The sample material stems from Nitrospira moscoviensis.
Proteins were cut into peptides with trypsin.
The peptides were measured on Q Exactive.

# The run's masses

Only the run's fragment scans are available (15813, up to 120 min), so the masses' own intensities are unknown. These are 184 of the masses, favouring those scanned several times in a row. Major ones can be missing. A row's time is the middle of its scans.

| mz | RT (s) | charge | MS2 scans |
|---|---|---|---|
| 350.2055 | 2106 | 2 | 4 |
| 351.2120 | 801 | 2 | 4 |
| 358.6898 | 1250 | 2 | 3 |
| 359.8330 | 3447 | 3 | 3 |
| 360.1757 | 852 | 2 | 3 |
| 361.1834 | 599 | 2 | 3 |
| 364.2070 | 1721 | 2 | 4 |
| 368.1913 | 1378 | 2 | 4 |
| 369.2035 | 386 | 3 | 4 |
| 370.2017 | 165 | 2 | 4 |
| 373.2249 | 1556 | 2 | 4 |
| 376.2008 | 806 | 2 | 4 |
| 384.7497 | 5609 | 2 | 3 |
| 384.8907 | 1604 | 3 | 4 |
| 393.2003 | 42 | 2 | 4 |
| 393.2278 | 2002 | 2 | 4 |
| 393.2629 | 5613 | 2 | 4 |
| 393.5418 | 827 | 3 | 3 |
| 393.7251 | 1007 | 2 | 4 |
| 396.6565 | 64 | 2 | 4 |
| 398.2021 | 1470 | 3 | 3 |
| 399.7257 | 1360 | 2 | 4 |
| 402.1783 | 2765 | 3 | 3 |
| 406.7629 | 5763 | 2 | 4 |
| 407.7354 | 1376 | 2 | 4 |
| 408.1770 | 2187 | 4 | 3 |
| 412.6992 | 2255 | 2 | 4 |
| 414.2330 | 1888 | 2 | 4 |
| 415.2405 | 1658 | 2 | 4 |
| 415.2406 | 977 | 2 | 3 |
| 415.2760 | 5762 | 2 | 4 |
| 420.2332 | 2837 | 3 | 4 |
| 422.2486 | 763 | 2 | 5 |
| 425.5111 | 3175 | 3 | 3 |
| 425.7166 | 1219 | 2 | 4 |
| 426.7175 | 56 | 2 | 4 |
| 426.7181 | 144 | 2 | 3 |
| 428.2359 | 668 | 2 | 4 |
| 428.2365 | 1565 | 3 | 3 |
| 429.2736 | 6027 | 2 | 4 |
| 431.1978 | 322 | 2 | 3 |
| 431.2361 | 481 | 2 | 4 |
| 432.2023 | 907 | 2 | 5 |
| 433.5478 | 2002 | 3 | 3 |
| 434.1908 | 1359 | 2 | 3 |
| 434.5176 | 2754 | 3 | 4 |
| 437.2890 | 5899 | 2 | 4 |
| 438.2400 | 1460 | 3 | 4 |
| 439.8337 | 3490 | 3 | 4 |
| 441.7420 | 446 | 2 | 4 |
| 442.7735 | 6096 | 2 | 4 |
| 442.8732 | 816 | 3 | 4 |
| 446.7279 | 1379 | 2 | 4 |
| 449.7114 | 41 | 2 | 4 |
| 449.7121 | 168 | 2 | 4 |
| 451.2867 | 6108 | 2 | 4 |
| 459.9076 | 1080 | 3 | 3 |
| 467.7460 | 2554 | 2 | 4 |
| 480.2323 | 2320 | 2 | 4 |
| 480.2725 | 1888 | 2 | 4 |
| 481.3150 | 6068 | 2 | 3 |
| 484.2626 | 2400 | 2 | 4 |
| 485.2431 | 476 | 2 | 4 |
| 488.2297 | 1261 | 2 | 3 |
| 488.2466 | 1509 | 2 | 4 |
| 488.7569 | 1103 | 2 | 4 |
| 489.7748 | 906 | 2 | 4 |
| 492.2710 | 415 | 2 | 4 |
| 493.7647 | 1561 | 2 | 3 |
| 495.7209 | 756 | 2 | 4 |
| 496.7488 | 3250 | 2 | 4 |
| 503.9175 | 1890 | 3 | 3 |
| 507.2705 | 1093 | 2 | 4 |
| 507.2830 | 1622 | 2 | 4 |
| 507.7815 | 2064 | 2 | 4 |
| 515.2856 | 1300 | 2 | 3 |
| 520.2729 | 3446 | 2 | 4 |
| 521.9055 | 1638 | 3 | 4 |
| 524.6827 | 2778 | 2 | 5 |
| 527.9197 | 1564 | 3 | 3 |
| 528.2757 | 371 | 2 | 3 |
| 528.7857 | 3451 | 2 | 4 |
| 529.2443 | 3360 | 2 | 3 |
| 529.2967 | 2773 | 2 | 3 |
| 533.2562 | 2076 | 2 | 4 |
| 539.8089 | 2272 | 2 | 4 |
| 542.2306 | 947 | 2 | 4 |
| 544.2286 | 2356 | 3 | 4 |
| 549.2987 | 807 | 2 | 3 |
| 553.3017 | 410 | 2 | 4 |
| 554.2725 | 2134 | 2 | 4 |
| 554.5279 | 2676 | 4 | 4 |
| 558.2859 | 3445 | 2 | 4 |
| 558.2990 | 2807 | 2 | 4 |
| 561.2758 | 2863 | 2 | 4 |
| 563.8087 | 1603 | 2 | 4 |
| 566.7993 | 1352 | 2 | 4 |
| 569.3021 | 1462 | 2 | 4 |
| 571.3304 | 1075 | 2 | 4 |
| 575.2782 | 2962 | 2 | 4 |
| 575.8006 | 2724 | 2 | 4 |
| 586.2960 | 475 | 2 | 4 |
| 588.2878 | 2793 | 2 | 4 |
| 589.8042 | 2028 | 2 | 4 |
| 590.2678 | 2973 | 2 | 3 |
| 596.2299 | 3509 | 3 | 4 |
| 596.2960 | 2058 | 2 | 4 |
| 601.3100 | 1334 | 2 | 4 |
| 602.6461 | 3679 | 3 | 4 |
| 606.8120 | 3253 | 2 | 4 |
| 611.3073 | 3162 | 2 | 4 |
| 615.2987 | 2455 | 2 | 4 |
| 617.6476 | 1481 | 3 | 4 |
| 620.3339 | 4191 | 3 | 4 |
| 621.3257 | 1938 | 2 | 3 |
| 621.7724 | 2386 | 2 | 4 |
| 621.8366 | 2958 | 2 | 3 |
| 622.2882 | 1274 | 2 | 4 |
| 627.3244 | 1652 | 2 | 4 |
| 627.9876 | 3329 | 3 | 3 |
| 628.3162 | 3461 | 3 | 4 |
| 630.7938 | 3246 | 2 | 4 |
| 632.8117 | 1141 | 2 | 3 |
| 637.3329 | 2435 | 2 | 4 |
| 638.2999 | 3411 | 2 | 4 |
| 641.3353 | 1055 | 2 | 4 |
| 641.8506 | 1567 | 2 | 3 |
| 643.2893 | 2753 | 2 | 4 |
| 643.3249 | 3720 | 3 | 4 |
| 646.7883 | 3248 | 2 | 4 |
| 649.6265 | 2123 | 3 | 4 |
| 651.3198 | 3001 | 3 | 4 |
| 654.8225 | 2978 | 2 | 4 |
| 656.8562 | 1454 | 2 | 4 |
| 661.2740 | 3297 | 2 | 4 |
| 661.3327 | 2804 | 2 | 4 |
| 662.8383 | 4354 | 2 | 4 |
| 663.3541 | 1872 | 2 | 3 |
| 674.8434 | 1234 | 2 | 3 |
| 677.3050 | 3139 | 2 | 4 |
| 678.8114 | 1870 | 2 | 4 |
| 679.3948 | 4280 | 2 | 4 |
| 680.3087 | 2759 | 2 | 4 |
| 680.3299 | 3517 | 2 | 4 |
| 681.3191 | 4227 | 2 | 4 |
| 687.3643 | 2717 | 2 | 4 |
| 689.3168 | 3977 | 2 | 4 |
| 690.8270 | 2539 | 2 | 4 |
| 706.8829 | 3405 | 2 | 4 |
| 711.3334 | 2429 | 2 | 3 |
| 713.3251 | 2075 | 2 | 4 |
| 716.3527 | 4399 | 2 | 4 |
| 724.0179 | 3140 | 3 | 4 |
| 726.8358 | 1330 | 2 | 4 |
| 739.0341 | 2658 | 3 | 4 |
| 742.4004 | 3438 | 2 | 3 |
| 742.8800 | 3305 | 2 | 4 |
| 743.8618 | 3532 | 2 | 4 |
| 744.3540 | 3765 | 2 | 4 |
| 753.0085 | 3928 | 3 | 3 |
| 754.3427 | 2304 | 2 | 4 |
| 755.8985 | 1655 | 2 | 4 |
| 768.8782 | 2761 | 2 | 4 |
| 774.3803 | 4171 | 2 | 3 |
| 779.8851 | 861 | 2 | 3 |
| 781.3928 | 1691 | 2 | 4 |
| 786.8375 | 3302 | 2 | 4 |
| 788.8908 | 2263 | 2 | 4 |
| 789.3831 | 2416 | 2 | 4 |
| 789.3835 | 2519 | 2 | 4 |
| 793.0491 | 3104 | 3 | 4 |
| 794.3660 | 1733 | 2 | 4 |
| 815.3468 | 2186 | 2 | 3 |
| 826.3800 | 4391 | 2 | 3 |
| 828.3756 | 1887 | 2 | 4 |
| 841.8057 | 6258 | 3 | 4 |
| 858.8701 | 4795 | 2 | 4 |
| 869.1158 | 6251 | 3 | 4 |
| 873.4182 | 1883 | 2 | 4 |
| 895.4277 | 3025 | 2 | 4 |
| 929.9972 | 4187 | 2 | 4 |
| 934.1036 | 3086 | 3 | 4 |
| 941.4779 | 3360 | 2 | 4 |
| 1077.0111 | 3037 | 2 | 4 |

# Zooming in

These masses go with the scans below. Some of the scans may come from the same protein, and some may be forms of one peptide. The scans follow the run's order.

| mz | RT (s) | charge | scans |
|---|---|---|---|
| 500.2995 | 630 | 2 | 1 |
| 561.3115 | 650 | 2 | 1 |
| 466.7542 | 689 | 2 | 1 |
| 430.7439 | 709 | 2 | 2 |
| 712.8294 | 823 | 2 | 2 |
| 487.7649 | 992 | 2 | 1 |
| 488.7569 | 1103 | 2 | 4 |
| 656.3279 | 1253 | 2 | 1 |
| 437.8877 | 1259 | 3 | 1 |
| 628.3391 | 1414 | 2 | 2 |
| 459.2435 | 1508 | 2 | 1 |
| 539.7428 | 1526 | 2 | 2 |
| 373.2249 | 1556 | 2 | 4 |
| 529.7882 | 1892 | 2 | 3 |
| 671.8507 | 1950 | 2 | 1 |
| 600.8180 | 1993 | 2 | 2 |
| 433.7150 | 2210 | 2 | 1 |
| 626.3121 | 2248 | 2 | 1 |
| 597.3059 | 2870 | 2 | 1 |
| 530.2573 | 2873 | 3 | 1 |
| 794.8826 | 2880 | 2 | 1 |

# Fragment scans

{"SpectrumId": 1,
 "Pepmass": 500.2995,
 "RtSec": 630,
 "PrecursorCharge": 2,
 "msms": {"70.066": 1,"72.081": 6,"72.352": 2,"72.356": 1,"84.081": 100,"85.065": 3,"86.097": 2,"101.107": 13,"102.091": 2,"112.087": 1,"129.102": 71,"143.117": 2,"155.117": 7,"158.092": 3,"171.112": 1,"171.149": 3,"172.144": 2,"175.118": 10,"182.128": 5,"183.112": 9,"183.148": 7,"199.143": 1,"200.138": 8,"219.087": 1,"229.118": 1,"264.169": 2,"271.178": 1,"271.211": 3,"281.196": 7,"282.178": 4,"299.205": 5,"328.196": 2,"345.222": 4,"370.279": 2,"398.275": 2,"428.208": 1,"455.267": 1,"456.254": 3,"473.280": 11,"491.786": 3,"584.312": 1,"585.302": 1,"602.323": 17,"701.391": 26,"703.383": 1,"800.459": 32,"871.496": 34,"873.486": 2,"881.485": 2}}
Candidate: KAVVEQGLR, confident
Source protein: Antitoxin VapB11 (NITMOv2_3725, A0A0K2GHL0)
Interpreted peaks:
y1: 175.118
y3: 345.222
y4: 473.280
y5: 602.323
y6: 701.391
y7: 800.459
y8: 871.496
b2: 200.138
b3: 299.205
b4: 398.275
y1-NH3: 158.092
y2-NH3: 271.178
y4-H2O: 455.267
y4-NH3: 456.254
y5-H2O: 584.312
y5-NH3: 585.302
b2-H2O: 182.128
b2-NH3: 183.112
b3-H2O: 281.196
b3-NH3: 282.178
a1: 101.107
a2: 172.144
a3: 271.211
a4: 370.279
prec-NH3²⁺: 491.786
int AV-CO: 143.117
int AV: 171.112
int VV-CO: 171.149
int VV: 199.143
int VE: 229.118
imm V: 72.081
imm K-NH3: 84.081
imm L/I: 86.097
imm R-NH3: 112.087

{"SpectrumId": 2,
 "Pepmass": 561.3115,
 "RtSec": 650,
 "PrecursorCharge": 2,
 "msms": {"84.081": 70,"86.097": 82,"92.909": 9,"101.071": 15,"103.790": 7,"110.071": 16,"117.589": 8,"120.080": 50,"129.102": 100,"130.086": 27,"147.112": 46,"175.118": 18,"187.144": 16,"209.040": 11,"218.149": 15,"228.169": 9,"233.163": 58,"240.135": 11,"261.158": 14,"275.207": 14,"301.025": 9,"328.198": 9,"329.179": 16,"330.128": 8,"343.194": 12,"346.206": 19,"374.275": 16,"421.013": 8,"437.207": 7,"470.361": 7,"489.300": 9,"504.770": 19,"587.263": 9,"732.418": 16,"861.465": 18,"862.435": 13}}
Candidate: LFEKDDVKK, confident
Source protein: Uncharacterized protein (NITMOv2_1100, A0A0K2G985)
Interpreted peaks:
y1: 147.112
y2: 275.207
y3: 374.275
y4: 489.300
y6: 732.418
y7: 861.465
y8²⁺: 504.770
b2: 261.158
y1-H2O: 129.102
y1-NH3: 130.086
a2: 233.163
int VK: 228.169
int DDV: 330.128
int DVK: 343.194
imm K-NH3: 84.081
imm L/I: 86.097
imm F: 120.080

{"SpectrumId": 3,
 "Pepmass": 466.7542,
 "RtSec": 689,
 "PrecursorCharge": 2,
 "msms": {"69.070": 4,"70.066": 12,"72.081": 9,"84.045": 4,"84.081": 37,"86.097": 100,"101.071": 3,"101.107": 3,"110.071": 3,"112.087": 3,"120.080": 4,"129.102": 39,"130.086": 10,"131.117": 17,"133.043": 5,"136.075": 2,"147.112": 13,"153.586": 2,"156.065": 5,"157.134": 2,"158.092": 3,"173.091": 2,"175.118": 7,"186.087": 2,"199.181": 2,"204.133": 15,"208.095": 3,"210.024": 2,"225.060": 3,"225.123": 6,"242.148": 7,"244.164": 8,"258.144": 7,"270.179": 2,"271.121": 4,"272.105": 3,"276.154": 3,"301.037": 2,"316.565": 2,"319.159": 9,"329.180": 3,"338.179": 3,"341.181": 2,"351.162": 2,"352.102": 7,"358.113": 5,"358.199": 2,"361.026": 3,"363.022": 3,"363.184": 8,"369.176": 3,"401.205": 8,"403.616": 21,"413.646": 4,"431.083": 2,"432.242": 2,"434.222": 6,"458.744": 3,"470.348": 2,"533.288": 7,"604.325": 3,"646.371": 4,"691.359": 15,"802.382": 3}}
Candidate: IQSGLASEK, confident
Source protein: Nucleotide-binding protein NITMOv2_0611 (NITMOv2_0611, A0A0K2G8W6)
Interpreted peaks:
y1: 147.112
y2: 276.154
y3: 363.184
y4: 434.222
y6: 604.325
y7: 691.359
b2: 242.148
b3: 329.180
y1-H2O: 129.102
y1-NH3: 130.086
y2-H2O: 258.144
y8-NH3: 802.382
y8-H2O²⁺: 401.205
b2-NH3: 225.123
b4-NH3: 369.176
imm E-H2O: 84.045
imm K-NH3: 84.081
imm L/I: 86.097
imm Q: 101.071
imm K: 101.107

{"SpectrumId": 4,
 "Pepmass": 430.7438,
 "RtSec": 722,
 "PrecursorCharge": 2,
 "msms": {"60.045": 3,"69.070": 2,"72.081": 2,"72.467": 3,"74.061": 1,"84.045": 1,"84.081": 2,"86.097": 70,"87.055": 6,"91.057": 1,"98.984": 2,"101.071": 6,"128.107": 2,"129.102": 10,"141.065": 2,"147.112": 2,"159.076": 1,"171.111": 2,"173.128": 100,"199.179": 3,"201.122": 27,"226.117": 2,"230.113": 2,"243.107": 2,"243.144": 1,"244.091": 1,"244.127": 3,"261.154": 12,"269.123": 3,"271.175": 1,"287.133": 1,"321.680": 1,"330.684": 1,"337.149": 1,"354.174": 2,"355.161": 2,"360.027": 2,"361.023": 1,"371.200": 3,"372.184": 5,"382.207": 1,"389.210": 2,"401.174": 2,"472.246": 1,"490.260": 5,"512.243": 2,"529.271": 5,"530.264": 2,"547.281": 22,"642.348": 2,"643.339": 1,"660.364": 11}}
Candidate: SLIGTQNK, confident
Source protein: Pyruvate:ferredoxin oxidoreductase alpha subunit (porA, A0A0K2G8Q9)
Interpreted peaks:
y1: 147.112
y2: 261.154
y3: 389.210
y4: 490.260
y5: 547.281
y6: 660.364
y6²⁺: 330.684
b2: 201.122
y1-H2O: 129.102
y2-H2O: 243.144
y2-NH3: 244.127
y3-H2O: 371.200
y3-NH3: 372.184
y4-H2O: 472.246
y5-H2O: 529.271
y6-H2O: 642.348
y6-NH3: 643.339
y6-H2O²⁺: 321.680
a1: 60.045
a2: 173.128
int GT-H2O: 141.065
int GT: 159.076
int IG: 171.111
int TQ: 230.113
int QN: 243.107
int GTQ-H2O: 269.123
int GTQ: 287.133
int GTQN: 401.174
imm T: 74.061
imm Q-NH3: 84.045
imm K-NH3: 84.081
imm L/I: 86.097
imm N: 87.055
imm Q: 101.071

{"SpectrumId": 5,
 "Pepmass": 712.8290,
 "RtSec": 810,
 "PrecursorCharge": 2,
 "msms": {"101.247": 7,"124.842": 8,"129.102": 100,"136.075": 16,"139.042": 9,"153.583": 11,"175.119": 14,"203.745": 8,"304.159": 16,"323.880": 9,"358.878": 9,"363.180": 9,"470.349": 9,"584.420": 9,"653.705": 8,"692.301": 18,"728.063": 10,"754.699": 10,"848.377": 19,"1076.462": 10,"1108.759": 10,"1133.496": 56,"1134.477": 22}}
Candidate: YKGNNGVMQEER, confident
Source protein: Uncharacterized protein (NITMOv2_1100, A0A0K2G985)
Interpreted peaks:
y1: 175.119
y2: 304.159
y5: 692.301
y7: 848.377
y9: 1076.462
y10: 1133.496
imm Y: 136.075

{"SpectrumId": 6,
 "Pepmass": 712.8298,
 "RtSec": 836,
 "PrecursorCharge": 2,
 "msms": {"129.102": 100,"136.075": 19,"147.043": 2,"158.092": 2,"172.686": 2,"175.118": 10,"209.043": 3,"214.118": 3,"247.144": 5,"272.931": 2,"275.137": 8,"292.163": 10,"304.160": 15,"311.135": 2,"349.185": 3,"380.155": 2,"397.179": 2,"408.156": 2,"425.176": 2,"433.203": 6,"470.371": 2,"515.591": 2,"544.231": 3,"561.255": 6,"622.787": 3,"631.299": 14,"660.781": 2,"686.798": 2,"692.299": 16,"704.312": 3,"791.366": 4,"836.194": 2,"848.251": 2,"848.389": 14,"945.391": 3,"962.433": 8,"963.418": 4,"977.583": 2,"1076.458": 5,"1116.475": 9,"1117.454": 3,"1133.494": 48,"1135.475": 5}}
The same precursor as scan 5 and at about the same time. Recurring here: scan 5's y1, y2, y5, y7 and y10.
Candidate: YKGNNGVMQEER, confident
Source protein: Uncharacterized protein (NITMOv2_1100, A0A0K2G985)
Interpreted peaks:
y1: 175.118
y2: 304.160
y3: 433.203
y4: 561.255
y5: 692.299
y6: 791.366
y7: 848.389
y8: 962.433
y10: 1133.494
y11²⁺: 631.299
b2: 292.163
b3: 349.185
y1-NH3: 158.092
y4-NH3: 544.231
y10-NH3: 1116.475
y11-NH3²⁺: 622.787
b2-NH3: 275.137
prec-NH3²⁺: 704.312
imm Y: 136.075

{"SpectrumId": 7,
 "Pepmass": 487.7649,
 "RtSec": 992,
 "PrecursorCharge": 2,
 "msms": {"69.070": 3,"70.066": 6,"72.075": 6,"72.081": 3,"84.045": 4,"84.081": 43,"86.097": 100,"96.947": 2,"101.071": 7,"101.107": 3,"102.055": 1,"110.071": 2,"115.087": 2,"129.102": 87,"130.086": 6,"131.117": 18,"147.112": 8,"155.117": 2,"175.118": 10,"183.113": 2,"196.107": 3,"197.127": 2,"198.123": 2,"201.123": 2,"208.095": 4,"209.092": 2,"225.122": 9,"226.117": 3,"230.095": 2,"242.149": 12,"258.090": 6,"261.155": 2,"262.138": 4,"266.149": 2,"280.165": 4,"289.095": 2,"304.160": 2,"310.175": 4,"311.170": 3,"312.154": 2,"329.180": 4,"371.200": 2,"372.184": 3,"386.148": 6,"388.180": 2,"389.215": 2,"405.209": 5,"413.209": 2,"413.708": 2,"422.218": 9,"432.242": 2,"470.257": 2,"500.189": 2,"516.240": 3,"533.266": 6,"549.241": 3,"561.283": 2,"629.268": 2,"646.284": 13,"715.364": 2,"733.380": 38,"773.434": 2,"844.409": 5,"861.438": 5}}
Candidate: IQSLQTER, confident
Source protein: DNA-binding protein Fis / transcriptional regulator, Fis family (NITMOv2_0458, A0A0K2G7P6)
Interpreted peaks:
y1: 175.118
y2: 304.160
y3: 405.209
y4: 533.266
y6: 733.380
y7: 861.438
b2: 242.149
b3: 329.180
y3-NH3: 388.180
y4-NH3: 516.240
y6-H2O: 715.364
y7-NH3: 844.409
y7-H2O²⁺: 422.218
b2-NH3: 225.122
b3-H2O: 311.170
b3-NH3: 312.154
int SL-H2O: 183.113
int SL: 201.123
imm E-H2O: 84.045
imm L/I: 86.097
imm Q: 101.071
imm E: 102.055

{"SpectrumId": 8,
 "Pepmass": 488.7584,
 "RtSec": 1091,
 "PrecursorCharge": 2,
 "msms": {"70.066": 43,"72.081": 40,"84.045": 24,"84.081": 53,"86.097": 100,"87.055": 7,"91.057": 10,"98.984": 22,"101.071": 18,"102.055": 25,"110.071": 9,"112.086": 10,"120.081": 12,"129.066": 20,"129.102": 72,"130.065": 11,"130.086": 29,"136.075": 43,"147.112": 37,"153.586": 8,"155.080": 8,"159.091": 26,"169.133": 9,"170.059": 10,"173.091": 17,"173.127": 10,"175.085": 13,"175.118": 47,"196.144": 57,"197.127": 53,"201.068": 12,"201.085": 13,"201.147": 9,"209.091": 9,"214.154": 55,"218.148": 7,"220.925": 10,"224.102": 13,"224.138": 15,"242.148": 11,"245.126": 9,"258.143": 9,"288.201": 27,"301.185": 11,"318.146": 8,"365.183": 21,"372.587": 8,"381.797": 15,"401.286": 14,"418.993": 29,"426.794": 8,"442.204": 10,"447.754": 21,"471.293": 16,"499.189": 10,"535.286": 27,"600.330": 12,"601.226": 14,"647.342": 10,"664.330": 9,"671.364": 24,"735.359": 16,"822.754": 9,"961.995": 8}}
Candidate: QIAEGIM(ox)AK, confident
Source protein: Elongation factor G (fusA, A0A0K2G9I2)
Interpreted peaks:
y1: 147.112
y2: 218.148
y3: 365.183
y5: 535.286
y6: 664.330
y7: 735.359
b2: 242.148
y1-H2O: 129.102
y1-NH3: 130.086
y3-CH4SO: 301.185
y6-CH4SO: 600.330
y7-CH4SO: 671.364
b2-H2O: 224.138
a1: 101.071
a2: 214.154
int GIM(ox): 318.146
imm E-H2O: 84.045
imm K-NH3: 84.081
imm L/I: 86.097
imm E: 102.055

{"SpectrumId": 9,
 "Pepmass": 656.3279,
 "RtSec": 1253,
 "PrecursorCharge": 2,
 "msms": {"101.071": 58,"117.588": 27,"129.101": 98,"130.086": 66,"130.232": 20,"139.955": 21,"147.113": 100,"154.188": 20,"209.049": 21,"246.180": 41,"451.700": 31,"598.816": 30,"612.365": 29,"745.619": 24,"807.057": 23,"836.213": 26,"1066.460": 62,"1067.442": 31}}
Candidate: DYRETATTQVK, fairly confident
Source protein: Cyclophilin TM1367-like domain-containing protein (NITMOv2_1453, A0A0K2GAA9)
Interpreted peaks:
y1: 147.113
y2: 246.180
y10²⁺: 598.816
b9: 1066.460
y1-H2O: 129.101
y1-NH3: 130.086
imm Q: 101.071

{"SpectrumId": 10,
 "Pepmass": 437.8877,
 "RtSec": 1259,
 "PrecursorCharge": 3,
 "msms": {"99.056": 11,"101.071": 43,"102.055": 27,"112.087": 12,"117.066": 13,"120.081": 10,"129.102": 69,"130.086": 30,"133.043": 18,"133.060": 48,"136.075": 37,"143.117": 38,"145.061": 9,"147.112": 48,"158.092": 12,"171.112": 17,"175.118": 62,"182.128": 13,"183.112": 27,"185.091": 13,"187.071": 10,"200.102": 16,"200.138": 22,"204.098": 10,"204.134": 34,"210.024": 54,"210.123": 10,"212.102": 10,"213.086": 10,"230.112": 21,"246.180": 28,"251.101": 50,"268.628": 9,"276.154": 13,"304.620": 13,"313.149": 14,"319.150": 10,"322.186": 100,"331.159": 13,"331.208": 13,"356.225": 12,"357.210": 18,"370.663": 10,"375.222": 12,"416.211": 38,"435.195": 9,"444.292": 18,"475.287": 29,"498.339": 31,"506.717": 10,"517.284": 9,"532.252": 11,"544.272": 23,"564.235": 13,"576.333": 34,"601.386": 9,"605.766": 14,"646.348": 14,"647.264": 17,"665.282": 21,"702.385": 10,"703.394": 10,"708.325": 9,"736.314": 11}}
Candidate: DYRETATTQVK, confident
Source protein: Cyclophilin TM1367-like domain-containing protein (NITMOv2_1453, A0A0K2GAA9)
Interpreted peaks:
y1: 147.112
y2: 246.180
y4: 475.287
y5: 576.333
y9²⁺: 517.284
b3: 435.195
b4: 564.235
b5: 665.282
b6: 736.314
y1-H2O: 129.102
y1-NH3: 130.086
y3-H2O: 356.225
y3-NH3: 357.210
a2: 251.101
a6: 708.325
int TTQ-H2O: 313.149
int TTQ: 331.159
imm Q: 101.071
imm E: 102.055
imm R-NH3: 112.087
imm Y: 136.075

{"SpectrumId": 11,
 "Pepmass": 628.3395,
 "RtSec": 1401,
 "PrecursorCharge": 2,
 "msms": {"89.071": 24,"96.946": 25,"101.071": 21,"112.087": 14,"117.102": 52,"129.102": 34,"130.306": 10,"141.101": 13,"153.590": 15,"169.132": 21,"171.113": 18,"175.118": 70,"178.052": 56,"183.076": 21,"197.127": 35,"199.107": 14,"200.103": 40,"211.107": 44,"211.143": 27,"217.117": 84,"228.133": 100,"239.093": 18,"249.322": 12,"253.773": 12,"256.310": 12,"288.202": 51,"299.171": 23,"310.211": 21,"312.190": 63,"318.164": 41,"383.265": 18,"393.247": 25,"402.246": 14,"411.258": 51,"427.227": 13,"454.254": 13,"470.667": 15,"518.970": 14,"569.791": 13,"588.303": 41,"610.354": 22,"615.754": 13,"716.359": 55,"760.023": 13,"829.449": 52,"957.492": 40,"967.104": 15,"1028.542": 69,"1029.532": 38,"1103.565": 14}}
Candidate: VQAQIQGEQVR, confident
Source protein: Nucleotide-binding protein NITMOv2_0611 (NITMOv2_0611, A0A0K2G8W6)
Interpreted peaks:
y1: 175.118
y3: 402.246
y5: 588.303
y6: 716.359
y7: 829.449
y8: 957.492
y9: 1028.542
b2: 228.133
b3: 299.171
b4: 427.227
y10-H2O²⁺: 569.791
b2-NH3: 211.107
imm Q: 101.071
imm R-NH3: 112.087

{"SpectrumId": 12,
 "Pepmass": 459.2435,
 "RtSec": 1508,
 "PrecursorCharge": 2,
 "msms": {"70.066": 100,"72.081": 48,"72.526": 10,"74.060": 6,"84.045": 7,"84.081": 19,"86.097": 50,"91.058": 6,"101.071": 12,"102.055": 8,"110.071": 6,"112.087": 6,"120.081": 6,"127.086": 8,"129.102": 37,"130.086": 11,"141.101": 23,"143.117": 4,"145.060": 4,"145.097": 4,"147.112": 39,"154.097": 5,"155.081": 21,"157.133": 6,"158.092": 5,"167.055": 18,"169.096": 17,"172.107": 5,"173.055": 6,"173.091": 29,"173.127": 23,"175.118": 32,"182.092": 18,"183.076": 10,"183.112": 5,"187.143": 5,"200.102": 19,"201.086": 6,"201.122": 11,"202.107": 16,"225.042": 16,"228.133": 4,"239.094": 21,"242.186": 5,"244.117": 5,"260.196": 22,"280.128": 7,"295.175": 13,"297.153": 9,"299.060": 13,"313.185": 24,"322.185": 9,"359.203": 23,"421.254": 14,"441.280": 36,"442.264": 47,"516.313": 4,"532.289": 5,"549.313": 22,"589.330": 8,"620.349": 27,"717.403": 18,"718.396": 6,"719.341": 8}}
Candidate: EAPAQVFR, confident
Source protein: Glucose-6-phosphate 1-dehydrogenase (zwf2, A0A0K2GC32)
Interpreted peaks:
y1: 175.118
y2: 322.185
y3: 421.254
y4: 549.313
y5: 620.349
y6: 717.403
y6²⁺: 359.203
b2: 201.086
y1-NH3: 158.092
y4-NH3: 532.289
b2-H2O: 183.076
b3-H2O: 280.128
a1: 102.055
a2: 173.091
int PAQ: 297.153
imm P: 70.066
imm V: 72.081
imm E-H2O: 84.045
imm Q: 101.071
imm R-NH3: 112.087
imm F: 120.081

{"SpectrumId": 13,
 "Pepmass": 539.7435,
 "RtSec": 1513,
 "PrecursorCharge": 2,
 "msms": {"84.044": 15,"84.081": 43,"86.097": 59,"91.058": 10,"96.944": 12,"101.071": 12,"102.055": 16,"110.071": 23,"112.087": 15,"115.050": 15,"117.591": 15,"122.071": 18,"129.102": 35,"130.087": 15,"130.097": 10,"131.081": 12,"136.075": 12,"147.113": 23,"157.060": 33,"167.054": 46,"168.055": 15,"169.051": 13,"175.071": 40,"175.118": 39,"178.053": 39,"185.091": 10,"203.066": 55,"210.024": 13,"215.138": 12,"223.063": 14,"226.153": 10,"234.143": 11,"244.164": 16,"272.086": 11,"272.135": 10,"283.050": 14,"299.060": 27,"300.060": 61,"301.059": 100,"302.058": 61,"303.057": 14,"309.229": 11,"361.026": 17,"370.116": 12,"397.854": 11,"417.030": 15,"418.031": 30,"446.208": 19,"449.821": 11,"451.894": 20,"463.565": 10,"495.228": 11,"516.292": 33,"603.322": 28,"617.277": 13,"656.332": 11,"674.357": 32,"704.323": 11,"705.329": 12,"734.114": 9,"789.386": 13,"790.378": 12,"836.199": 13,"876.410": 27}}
Candidate: SDSDASPLMR, confident
Source protein: DNA mismatch repair protein MutS (mutS, A0A0K2GIR2)
Interpreted peaks:
y1: 175.118
y4: 516.292
y5: 603.322
y6: 674.357
y7: 789.386
y8: 876.410
b2: 203.066
b3-H2O: 272.086
a2: 175.071
imm L/I: 86.097
imm R-NH3: 112.087

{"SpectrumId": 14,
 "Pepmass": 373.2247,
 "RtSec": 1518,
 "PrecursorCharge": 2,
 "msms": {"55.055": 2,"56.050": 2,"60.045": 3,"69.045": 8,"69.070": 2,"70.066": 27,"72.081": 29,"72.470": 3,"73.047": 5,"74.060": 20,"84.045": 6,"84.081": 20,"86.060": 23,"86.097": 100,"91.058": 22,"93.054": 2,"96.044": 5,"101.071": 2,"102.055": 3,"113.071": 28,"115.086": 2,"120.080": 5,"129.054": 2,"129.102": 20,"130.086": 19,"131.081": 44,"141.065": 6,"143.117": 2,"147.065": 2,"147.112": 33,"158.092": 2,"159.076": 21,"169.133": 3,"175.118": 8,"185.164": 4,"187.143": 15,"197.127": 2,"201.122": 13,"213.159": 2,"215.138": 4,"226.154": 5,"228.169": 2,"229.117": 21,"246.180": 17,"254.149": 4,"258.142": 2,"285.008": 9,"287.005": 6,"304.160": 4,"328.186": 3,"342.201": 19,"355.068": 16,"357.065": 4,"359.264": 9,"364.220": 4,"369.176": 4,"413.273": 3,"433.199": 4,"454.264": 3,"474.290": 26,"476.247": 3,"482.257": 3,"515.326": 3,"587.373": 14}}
Candidate: GTIDLVK, confident
Source protein: Elongation factor G (fusA, A0A0K2G9I2)
Interpreted peaks:
y1: 147.112
y2: 246.180
y3: 359.264
y4: 474.290
y5: 587.373
b2: 159.076
y1-H2O: 129.102
y1-NH3: 130.086
y2-H2O: 228.169
b2-H2O: 141.065
b3-H2O: 254.149
b4-H2O: 369.176
b5-H2O: 482.257
a2: 131.081
prec-H2O²⁺: 364.220
int LV-CO: 185.164
int TI-CO: 187.143
int TI-H2O: 197.127
int ID-CO: 201.122
int LV: 213.159
int TI: 215.138
int ID: 229.117
int DLV: 328.186
int IDL: 342.201
imm V: 72.081
imm T: 74.060
imm K-NH3: 84.081
imm L/I: 86.097

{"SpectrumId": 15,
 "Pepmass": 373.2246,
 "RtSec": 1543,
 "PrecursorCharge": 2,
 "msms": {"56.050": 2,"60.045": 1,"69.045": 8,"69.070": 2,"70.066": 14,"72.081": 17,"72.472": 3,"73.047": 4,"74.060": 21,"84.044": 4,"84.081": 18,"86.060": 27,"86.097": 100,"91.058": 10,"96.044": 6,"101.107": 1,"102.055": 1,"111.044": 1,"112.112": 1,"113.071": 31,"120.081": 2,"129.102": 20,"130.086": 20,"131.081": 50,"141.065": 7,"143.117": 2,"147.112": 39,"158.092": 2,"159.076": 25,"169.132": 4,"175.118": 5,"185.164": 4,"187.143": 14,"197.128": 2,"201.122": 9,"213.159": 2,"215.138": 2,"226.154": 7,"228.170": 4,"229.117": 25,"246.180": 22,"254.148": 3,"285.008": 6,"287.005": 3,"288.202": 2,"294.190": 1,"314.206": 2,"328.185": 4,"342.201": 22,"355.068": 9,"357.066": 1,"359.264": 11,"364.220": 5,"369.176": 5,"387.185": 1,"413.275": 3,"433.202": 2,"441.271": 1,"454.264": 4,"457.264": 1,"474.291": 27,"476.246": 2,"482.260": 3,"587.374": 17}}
Same precursor as scan 14 and at about the same time. Recurring here: that scan's b2, y1, y2, y3, y4 and y5.
Candidate: GTIDLVK, confident
Source protein: Elongation factor G (fusA, A0A0K2G9I2)
Interpreted peaks:
y1: 147.112
y2: 246.180
y3: 359.264
y4: 474.291
y5: 587.374
y5²⁺: 294.190
b2: 159.076
b4: 387.185
y1-H2O: 129.102
y1-NH3: 130.086
y2-H2O: 228.170
y4-NH3: 457.264
b2-H2O: 141.065
b3-H2O: 254.148
b4-H2O: 369.176
b5-H2O: 482.260
a2: 131.081
prec-H2O²⁺: 364.220
int LV-CO: 185.164
int TI-CO: 187.143
int TI-H2O: 197.128
int ID-CO: 201.122
int LV: 213.159
int TI: 215.138
int ID: 229.117
int DLV: 328.185
int IDL: 342.201
int IDLV: 441.271
imm V: 72.081
imm T: 74.060
imm K-NH3: 84.081
imm L/I: 86.097
imm K: 101.107

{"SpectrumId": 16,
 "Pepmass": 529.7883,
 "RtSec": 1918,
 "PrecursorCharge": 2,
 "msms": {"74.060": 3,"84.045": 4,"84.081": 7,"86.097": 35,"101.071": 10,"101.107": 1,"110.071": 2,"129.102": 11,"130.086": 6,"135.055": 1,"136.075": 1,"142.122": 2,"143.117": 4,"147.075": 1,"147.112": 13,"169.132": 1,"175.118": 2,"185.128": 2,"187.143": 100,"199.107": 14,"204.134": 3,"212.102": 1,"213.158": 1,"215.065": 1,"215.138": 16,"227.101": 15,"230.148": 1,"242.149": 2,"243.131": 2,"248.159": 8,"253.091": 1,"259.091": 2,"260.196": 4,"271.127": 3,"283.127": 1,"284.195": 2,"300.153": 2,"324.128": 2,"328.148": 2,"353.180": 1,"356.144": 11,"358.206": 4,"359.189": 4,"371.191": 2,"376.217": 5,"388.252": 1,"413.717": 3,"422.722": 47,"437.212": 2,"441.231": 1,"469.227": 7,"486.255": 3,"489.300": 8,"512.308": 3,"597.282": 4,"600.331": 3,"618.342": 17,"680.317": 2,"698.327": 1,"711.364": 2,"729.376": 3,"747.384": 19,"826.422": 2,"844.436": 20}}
Candidate: TLPEELQTK, confident
Source protein: Uncharacterized protein (NITMOv2_2441, A0A0K2GDA6)
Interpreted peaks:
y1: 147.112
y2: 248.159
y3: 376.217
y4: 489.300
y5: 618.342
y6: 747.384
y7: 844.436
y7²⁺: 422.722
b2: 215.138
b4: 441.231
y1-H2O: 129.102
y1-NH3: 130.086
y2-H2O: 230.148
y3-H2O: 358.206
y3-NH3: 359.189
y5-H2O: 600.331
y6-H2O: 729.376
y7-H2O: 826.422
y7-H2O²⁺: 413.717
a1: 74.060
a2: 187.143
a3: 284.195
int PE-CO: 199.107
int PE: 227.101
int LQ: 242.149
int EL: 243.131
int EE: 259.091
int ELQ-H2O: 353.180
int PEE: 356.144
int ELQ: 371.191
int LPEE: 469.227
int PEELQ: 597.282
int PEELQT: 698.327
imm E-H2O: 84.045
imm K-NH3: 84.081
imm L/I: 86.097
imm Q: 101.071
imm K: 101.107

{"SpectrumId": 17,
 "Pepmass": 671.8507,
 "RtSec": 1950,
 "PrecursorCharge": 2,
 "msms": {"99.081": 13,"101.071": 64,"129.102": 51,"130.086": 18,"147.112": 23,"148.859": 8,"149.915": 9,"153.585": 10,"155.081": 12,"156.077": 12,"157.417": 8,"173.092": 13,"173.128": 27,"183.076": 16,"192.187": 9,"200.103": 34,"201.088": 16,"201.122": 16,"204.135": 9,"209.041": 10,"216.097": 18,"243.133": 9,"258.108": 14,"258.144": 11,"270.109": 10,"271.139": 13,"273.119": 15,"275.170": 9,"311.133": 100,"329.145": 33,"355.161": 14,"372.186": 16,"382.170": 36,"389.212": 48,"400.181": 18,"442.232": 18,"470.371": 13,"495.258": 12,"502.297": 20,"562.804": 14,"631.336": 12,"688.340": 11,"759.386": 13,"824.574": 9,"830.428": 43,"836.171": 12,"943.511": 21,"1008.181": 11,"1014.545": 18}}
Candidate: EAQALAQEINQK, confident
Source protein: DUF1318 domain-containing protein (NITMOv2_1007, A0A0K2G9B1)
Interpreted peaks:
y1: 147.112
y2: 275.170
y3: 389.212
y4: 502.297
y5: 631.336
y6: 759.386
y7: 830.428
y8: 943.511
y9: 1014.545
b2: 201.088
b3: 329.145
b4: 400.181
y1-H2O: 129.102
y1-NH3: 130.086
y2-NH3: 258.144
y3-NH3: 372.186
y10-H2O²⁺: 562.804
b2-H2O: 183.076
b3-H2O: 311.133
b4-H2O: 382.170
b5-H2O: 495.258
a2: 173.092
int AQ: 200.103
int EI: 243.133
int QE: 258.108
int AQA: 271.139
imm Q: 101.071

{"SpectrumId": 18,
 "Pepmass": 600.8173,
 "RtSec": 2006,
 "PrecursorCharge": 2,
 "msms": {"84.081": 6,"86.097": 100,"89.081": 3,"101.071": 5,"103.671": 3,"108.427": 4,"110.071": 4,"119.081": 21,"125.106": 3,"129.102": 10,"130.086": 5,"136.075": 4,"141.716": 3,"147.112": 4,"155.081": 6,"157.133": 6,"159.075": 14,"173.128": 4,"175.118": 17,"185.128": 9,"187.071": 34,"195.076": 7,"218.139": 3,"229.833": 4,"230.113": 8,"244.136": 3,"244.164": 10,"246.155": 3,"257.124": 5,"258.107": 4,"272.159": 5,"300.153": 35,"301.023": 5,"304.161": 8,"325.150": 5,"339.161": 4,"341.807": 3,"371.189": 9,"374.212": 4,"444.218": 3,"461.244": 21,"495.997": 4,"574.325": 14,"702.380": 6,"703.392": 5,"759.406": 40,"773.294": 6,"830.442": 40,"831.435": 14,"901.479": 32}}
Candidate: DALAAGQISQAR, confident
Source protein: Cobalamin biosynthesis protein CobD (cobD, A0A0K2GAR1)
Interpreted peaks:
y1: 175.118
y2: 246.155
y3: 374.212
y4: 461.244
y5: 574.325
y6: 702.380
y7: 759.406
y8: 830.442
y9: 901.479
b2: 187.071
b3: 300.153
b4: 371.189
y4-NH3: 444.218
a2: 159.075
a3: 272.159
int AL-CO: 157.133
int AL: 185.128
int AGQ: 257.124
imm L/I: 86.097
imm Q: 101.071

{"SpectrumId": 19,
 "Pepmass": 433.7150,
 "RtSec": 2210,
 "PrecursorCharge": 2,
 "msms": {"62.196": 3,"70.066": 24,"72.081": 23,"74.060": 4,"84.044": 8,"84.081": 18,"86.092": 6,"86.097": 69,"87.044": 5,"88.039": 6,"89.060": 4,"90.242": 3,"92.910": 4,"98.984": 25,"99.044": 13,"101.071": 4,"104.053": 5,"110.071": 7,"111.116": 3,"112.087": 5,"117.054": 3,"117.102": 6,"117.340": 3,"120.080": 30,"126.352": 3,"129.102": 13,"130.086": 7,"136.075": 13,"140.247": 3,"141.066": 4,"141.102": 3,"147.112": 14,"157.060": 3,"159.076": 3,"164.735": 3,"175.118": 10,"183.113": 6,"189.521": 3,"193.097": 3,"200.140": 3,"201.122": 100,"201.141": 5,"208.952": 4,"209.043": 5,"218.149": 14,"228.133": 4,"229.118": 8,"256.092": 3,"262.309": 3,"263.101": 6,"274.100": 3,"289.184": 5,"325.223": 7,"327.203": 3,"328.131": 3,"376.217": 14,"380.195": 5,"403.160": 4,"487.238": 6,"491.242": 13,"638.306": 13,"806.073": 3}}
Candidate: DLFDSAAK, confident
Source protein: BFN domain-containing protein (NITMOv2_3708, A0A0K2GGL2)
Interpreted peaks:
y1: 147.112
y2: 218.149
y3: 289.184
y4: 376.217
y5: 491.242
y6: 638.306
b2: 229.118
y1-H2O: 129.102
y1-NH3: 130.086
y2-H2O: 200.140
a1: 88.039
a2: 201.122
int SA-H2O: 141.066
int SA: 159.076
int DSA-H2O: 256.092
int FD: 263.101
int DSA: 274.100
imm K-NH3: 84.081
imm L/I: 86.097
imm F: 120.080

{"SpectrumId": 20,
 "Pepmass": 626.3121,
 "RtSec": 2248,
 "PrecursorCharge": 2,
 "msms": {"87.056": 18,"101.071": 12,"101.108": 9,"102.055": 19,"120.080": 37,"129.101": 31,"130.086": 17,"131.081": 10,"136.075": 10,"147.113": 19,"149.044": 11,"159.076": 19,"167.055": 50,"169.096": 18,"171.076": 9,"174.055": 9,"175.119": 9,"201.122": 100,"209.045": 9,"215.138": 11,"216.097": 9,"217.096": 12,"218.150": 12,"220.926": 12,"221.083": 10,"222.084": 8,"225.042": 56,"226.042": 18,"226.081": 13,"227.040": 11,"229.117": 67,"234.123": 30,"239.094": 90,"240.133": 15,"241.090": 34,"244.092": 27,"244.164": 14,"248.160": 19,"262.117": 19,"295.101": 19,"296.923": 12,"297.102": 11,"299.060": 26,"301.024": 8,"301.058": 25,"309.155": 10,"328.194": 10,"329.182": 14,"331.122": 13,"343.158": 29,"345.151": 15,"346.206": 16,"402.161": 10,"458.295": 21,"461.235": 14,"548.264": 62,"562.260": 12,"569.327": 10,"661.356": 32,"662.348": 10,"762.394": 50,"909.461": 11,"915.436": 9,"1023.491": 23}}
Candidate: VENFTLSDQAK, confident
Source protein: Antitoxin SocA-like Panacea domain-containing protein (NITMOv2_0917, A0A0K2G8Q2)
Interpreted peaks:
y1: 147.113
y2: 218.150
y3: 346.206
y4: 461.235
y5: 548.264
y6: 661.356
y7: 762.394
y8: 909.461
y9: 1023.491
b2: 229.117
b3: 343.158
y1-H2O: 129.101
y1-NH3: 130.086
y3-H2O: 328.194
y3-NH3: 329.182
a2: 201.122
int SDQ: 331.122
int SDQA: 402.161
imm N: 87.056
imm Q: 101.071
imm K: 101.108
imm E: 102.055
imm F: 120.080

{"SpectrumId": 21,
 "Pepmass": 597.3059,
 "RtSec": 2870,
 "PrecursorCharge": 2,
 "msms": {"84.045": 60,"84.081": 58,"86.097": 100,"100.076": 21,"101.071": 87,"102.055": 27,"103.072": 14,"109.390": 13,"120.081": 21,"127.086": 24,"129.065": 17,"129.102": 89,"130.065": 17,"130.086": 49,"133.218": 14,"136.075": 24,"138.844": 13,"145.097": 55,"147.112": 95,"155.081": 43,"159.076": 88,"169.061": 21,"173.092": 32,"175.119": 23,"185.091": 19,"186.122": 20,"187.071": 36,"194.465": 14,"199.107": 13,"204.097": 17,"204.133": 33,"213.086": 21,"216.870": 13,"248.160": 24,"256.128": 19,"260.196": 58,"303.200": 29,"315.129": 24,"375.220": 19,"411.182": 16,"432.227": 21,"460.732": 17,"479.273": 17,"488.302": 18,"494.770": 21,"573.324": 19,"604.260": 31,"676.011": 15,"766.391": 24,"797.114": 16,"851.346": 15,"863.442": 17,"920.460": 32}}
Candidate: ATTGPDYLDIK, confident
Source protein: Lipoyl synthase (lipA, A0A0K2GC06)
Interpreted peaks:
y1: 147.112
y2: 260.196
y3: 375.220
y4: 488.302
y6: 766.391
y7: 863.442
y7²⁺: 432.227
y8: 920.460
y8²⁺: 460.732
b2: 173.092
y1-H2O: 129.102
y1-NH3: 130.086
b2-H2O: 155.081
b3-H2O: 256.128
a2: 145.097
imm K-NH3: 84.081
imm L/I: 86.097
imm Y: 136.075

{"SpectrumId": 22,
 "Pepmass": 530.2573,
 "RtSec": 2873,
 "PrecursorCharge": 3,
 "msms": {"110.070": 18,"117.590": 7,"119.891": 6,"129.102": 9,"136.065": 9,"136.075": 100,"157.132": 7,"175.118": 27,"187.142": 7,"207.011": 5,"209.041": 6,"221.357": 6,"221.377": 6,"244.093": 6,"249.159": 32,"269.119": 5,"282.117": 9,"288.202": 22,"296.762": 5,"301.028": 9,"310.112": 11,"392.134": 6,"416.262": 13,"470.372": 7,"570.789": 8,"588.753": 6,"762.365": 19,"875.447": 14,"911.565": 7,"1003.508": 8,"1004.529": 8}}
Candidate: YLN(deam)GHQLTEDEIR, fairly confident
Source protein: Elongation factor G (fusA, A0A0K2G9I2)
Interpreted peaks:
y1: 175.118
y2: 288.202
y6: 762.365
y7: 875.447
y8: 1003.508
y9²⁺: 570.789
a2: 249.159
imm H: 110.070
imm Y: 136.075

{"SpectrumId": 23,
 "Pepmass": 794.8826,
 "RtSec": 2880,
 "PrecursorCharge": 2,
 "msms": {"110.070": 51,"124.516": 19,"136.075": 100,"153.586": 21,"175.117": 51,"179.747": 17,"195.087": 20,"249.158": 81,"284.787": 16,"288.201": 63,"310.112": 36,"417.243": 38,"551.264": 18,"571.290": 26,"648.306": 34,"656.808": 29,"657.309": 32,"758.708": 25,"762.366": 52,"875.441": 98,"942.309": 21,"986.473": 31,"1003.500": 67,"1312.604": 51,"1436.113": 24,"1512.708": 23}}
The same neutral mass as scan 22, at another charge and at about the same time. The peaks in common include that scan's y1, y2, y6, y7 and y8.
Candidate: YLN(deam)GHQLTEDEIR, fairly confident
Source protein: Elongation factor G (fusA, A0A0K2G9I2)
Interpreted peaks:
y1: 175.117
y2: 288.201
y3: 417.243
y6: 762.366
y7: 875.441
y8: 1003.500
y11: 1312.604
y11²⁺: 656.808
y8-NH3: 986.473
a2: 249.158
int GH: 195.087
int N(deam)GH: 310.112
imm H: 110.070
imm Y: 136.075
y11²⁺+i: 657.309

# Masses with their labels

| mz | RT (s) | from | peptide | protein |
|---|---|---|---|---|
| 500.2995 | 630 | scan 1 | KAVVEQGLR | Antitoxin VapB11 (A0A0K2GHL0) |
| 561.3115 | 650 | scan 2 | LFEKDDVKK | Uncharacterized protein (A0A0K2G985) |
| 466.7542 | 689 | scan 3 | IQSGLASEK | Nucleotide-binding protein NITMOv2_0611 (A0A0K2G8W6) |
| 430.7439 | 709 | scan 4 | SLIGTQNK | porA |
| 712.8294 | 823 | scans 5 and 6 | YKGNNGVMQEER | Uncharacterized protein (A0A0K2G985) |
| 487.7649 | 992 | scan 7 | IQSLQTER | DNA-binding protein Fis / transcriptional regulator, Fis family (A0A0K2G7P6) |
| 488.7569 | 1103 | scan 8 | QIAEGIM(ox)AK | fusA |
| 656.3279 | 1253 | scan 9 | DYRETATTQVK | Cyclophilin TM1367-like domain-containing protein (A0A0K2GAA9) |
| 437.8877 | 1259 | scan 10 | DYRETATTQVK | Cyclophilin TM1367-like domain-containing protein (A0A0K2GAA9) |
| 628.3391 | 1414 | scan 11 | VQAQIQGEQVR | Nucleotide-binding protein NITMOv2_0611 (A0A0K2G8W6) |
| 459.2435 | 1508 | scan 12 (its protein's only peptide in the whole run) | EAPAQVFR | zwf2 (rests on one peptide) |
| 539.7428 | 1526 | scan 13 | SDSDASPLMR | mutS |
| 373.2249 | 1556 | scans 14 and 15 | GTIDLVK | fusA |
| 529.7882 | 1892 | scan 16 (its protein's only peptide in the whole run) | TLPEELQTK | Uncharacterized protein (A0A0K2GDA6) (rests on one peptide) |
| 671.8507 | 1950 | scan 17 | EAQALAQEINQK | DUF1318 domain-containing protein (A0A0K2G9B1) |
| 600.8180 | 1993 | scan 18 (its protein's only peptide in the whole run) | DALAAGQISQAR | cobD (rests on one peptide) |
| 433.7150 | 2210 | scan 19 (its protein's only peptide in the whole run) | DLFDSAAK | BFN domain-containing protein (A0A0K2GGL2) (rests on one peptide) |
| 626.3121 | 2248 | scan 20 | VENFTLSDQAK | Antitoxin SocA-like Panacea domain-containing protein (A0A0K2G8Q2) |
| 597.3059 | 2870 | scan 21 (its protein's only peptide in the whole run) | ATTGPDYLDIK | lipA (rests on one peptide) |
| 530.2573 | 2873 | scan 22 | YLN(deam)GHQLTEDEIR | fusA |
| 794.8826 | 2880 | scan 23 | YLN(deam)GHQLTEDEIR | fusA |

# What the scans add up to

- Scans 2, 5 and 6: 2 peptides of Uncharacterized protein (NITMOv2_1100, A0A0K2G985). These scans cover residues 8-19 and 32-40 of its 58 residues.
- Scans 3 and 11: 2 peptides of Nucleotide-binding protein NITMOv2_0611 (NITMOv2_0611, A0A0K2G8W6). These scans cover residues 101-109 and 124-134 of its 165 residues.
- Scans 8, 14, 15, 22 and 23: 3 peptides of Elongation factor G (fusA, A0A0K2G9I2). These scans cover residues 174-180, 230-242 and 681-689 of its 693 residues.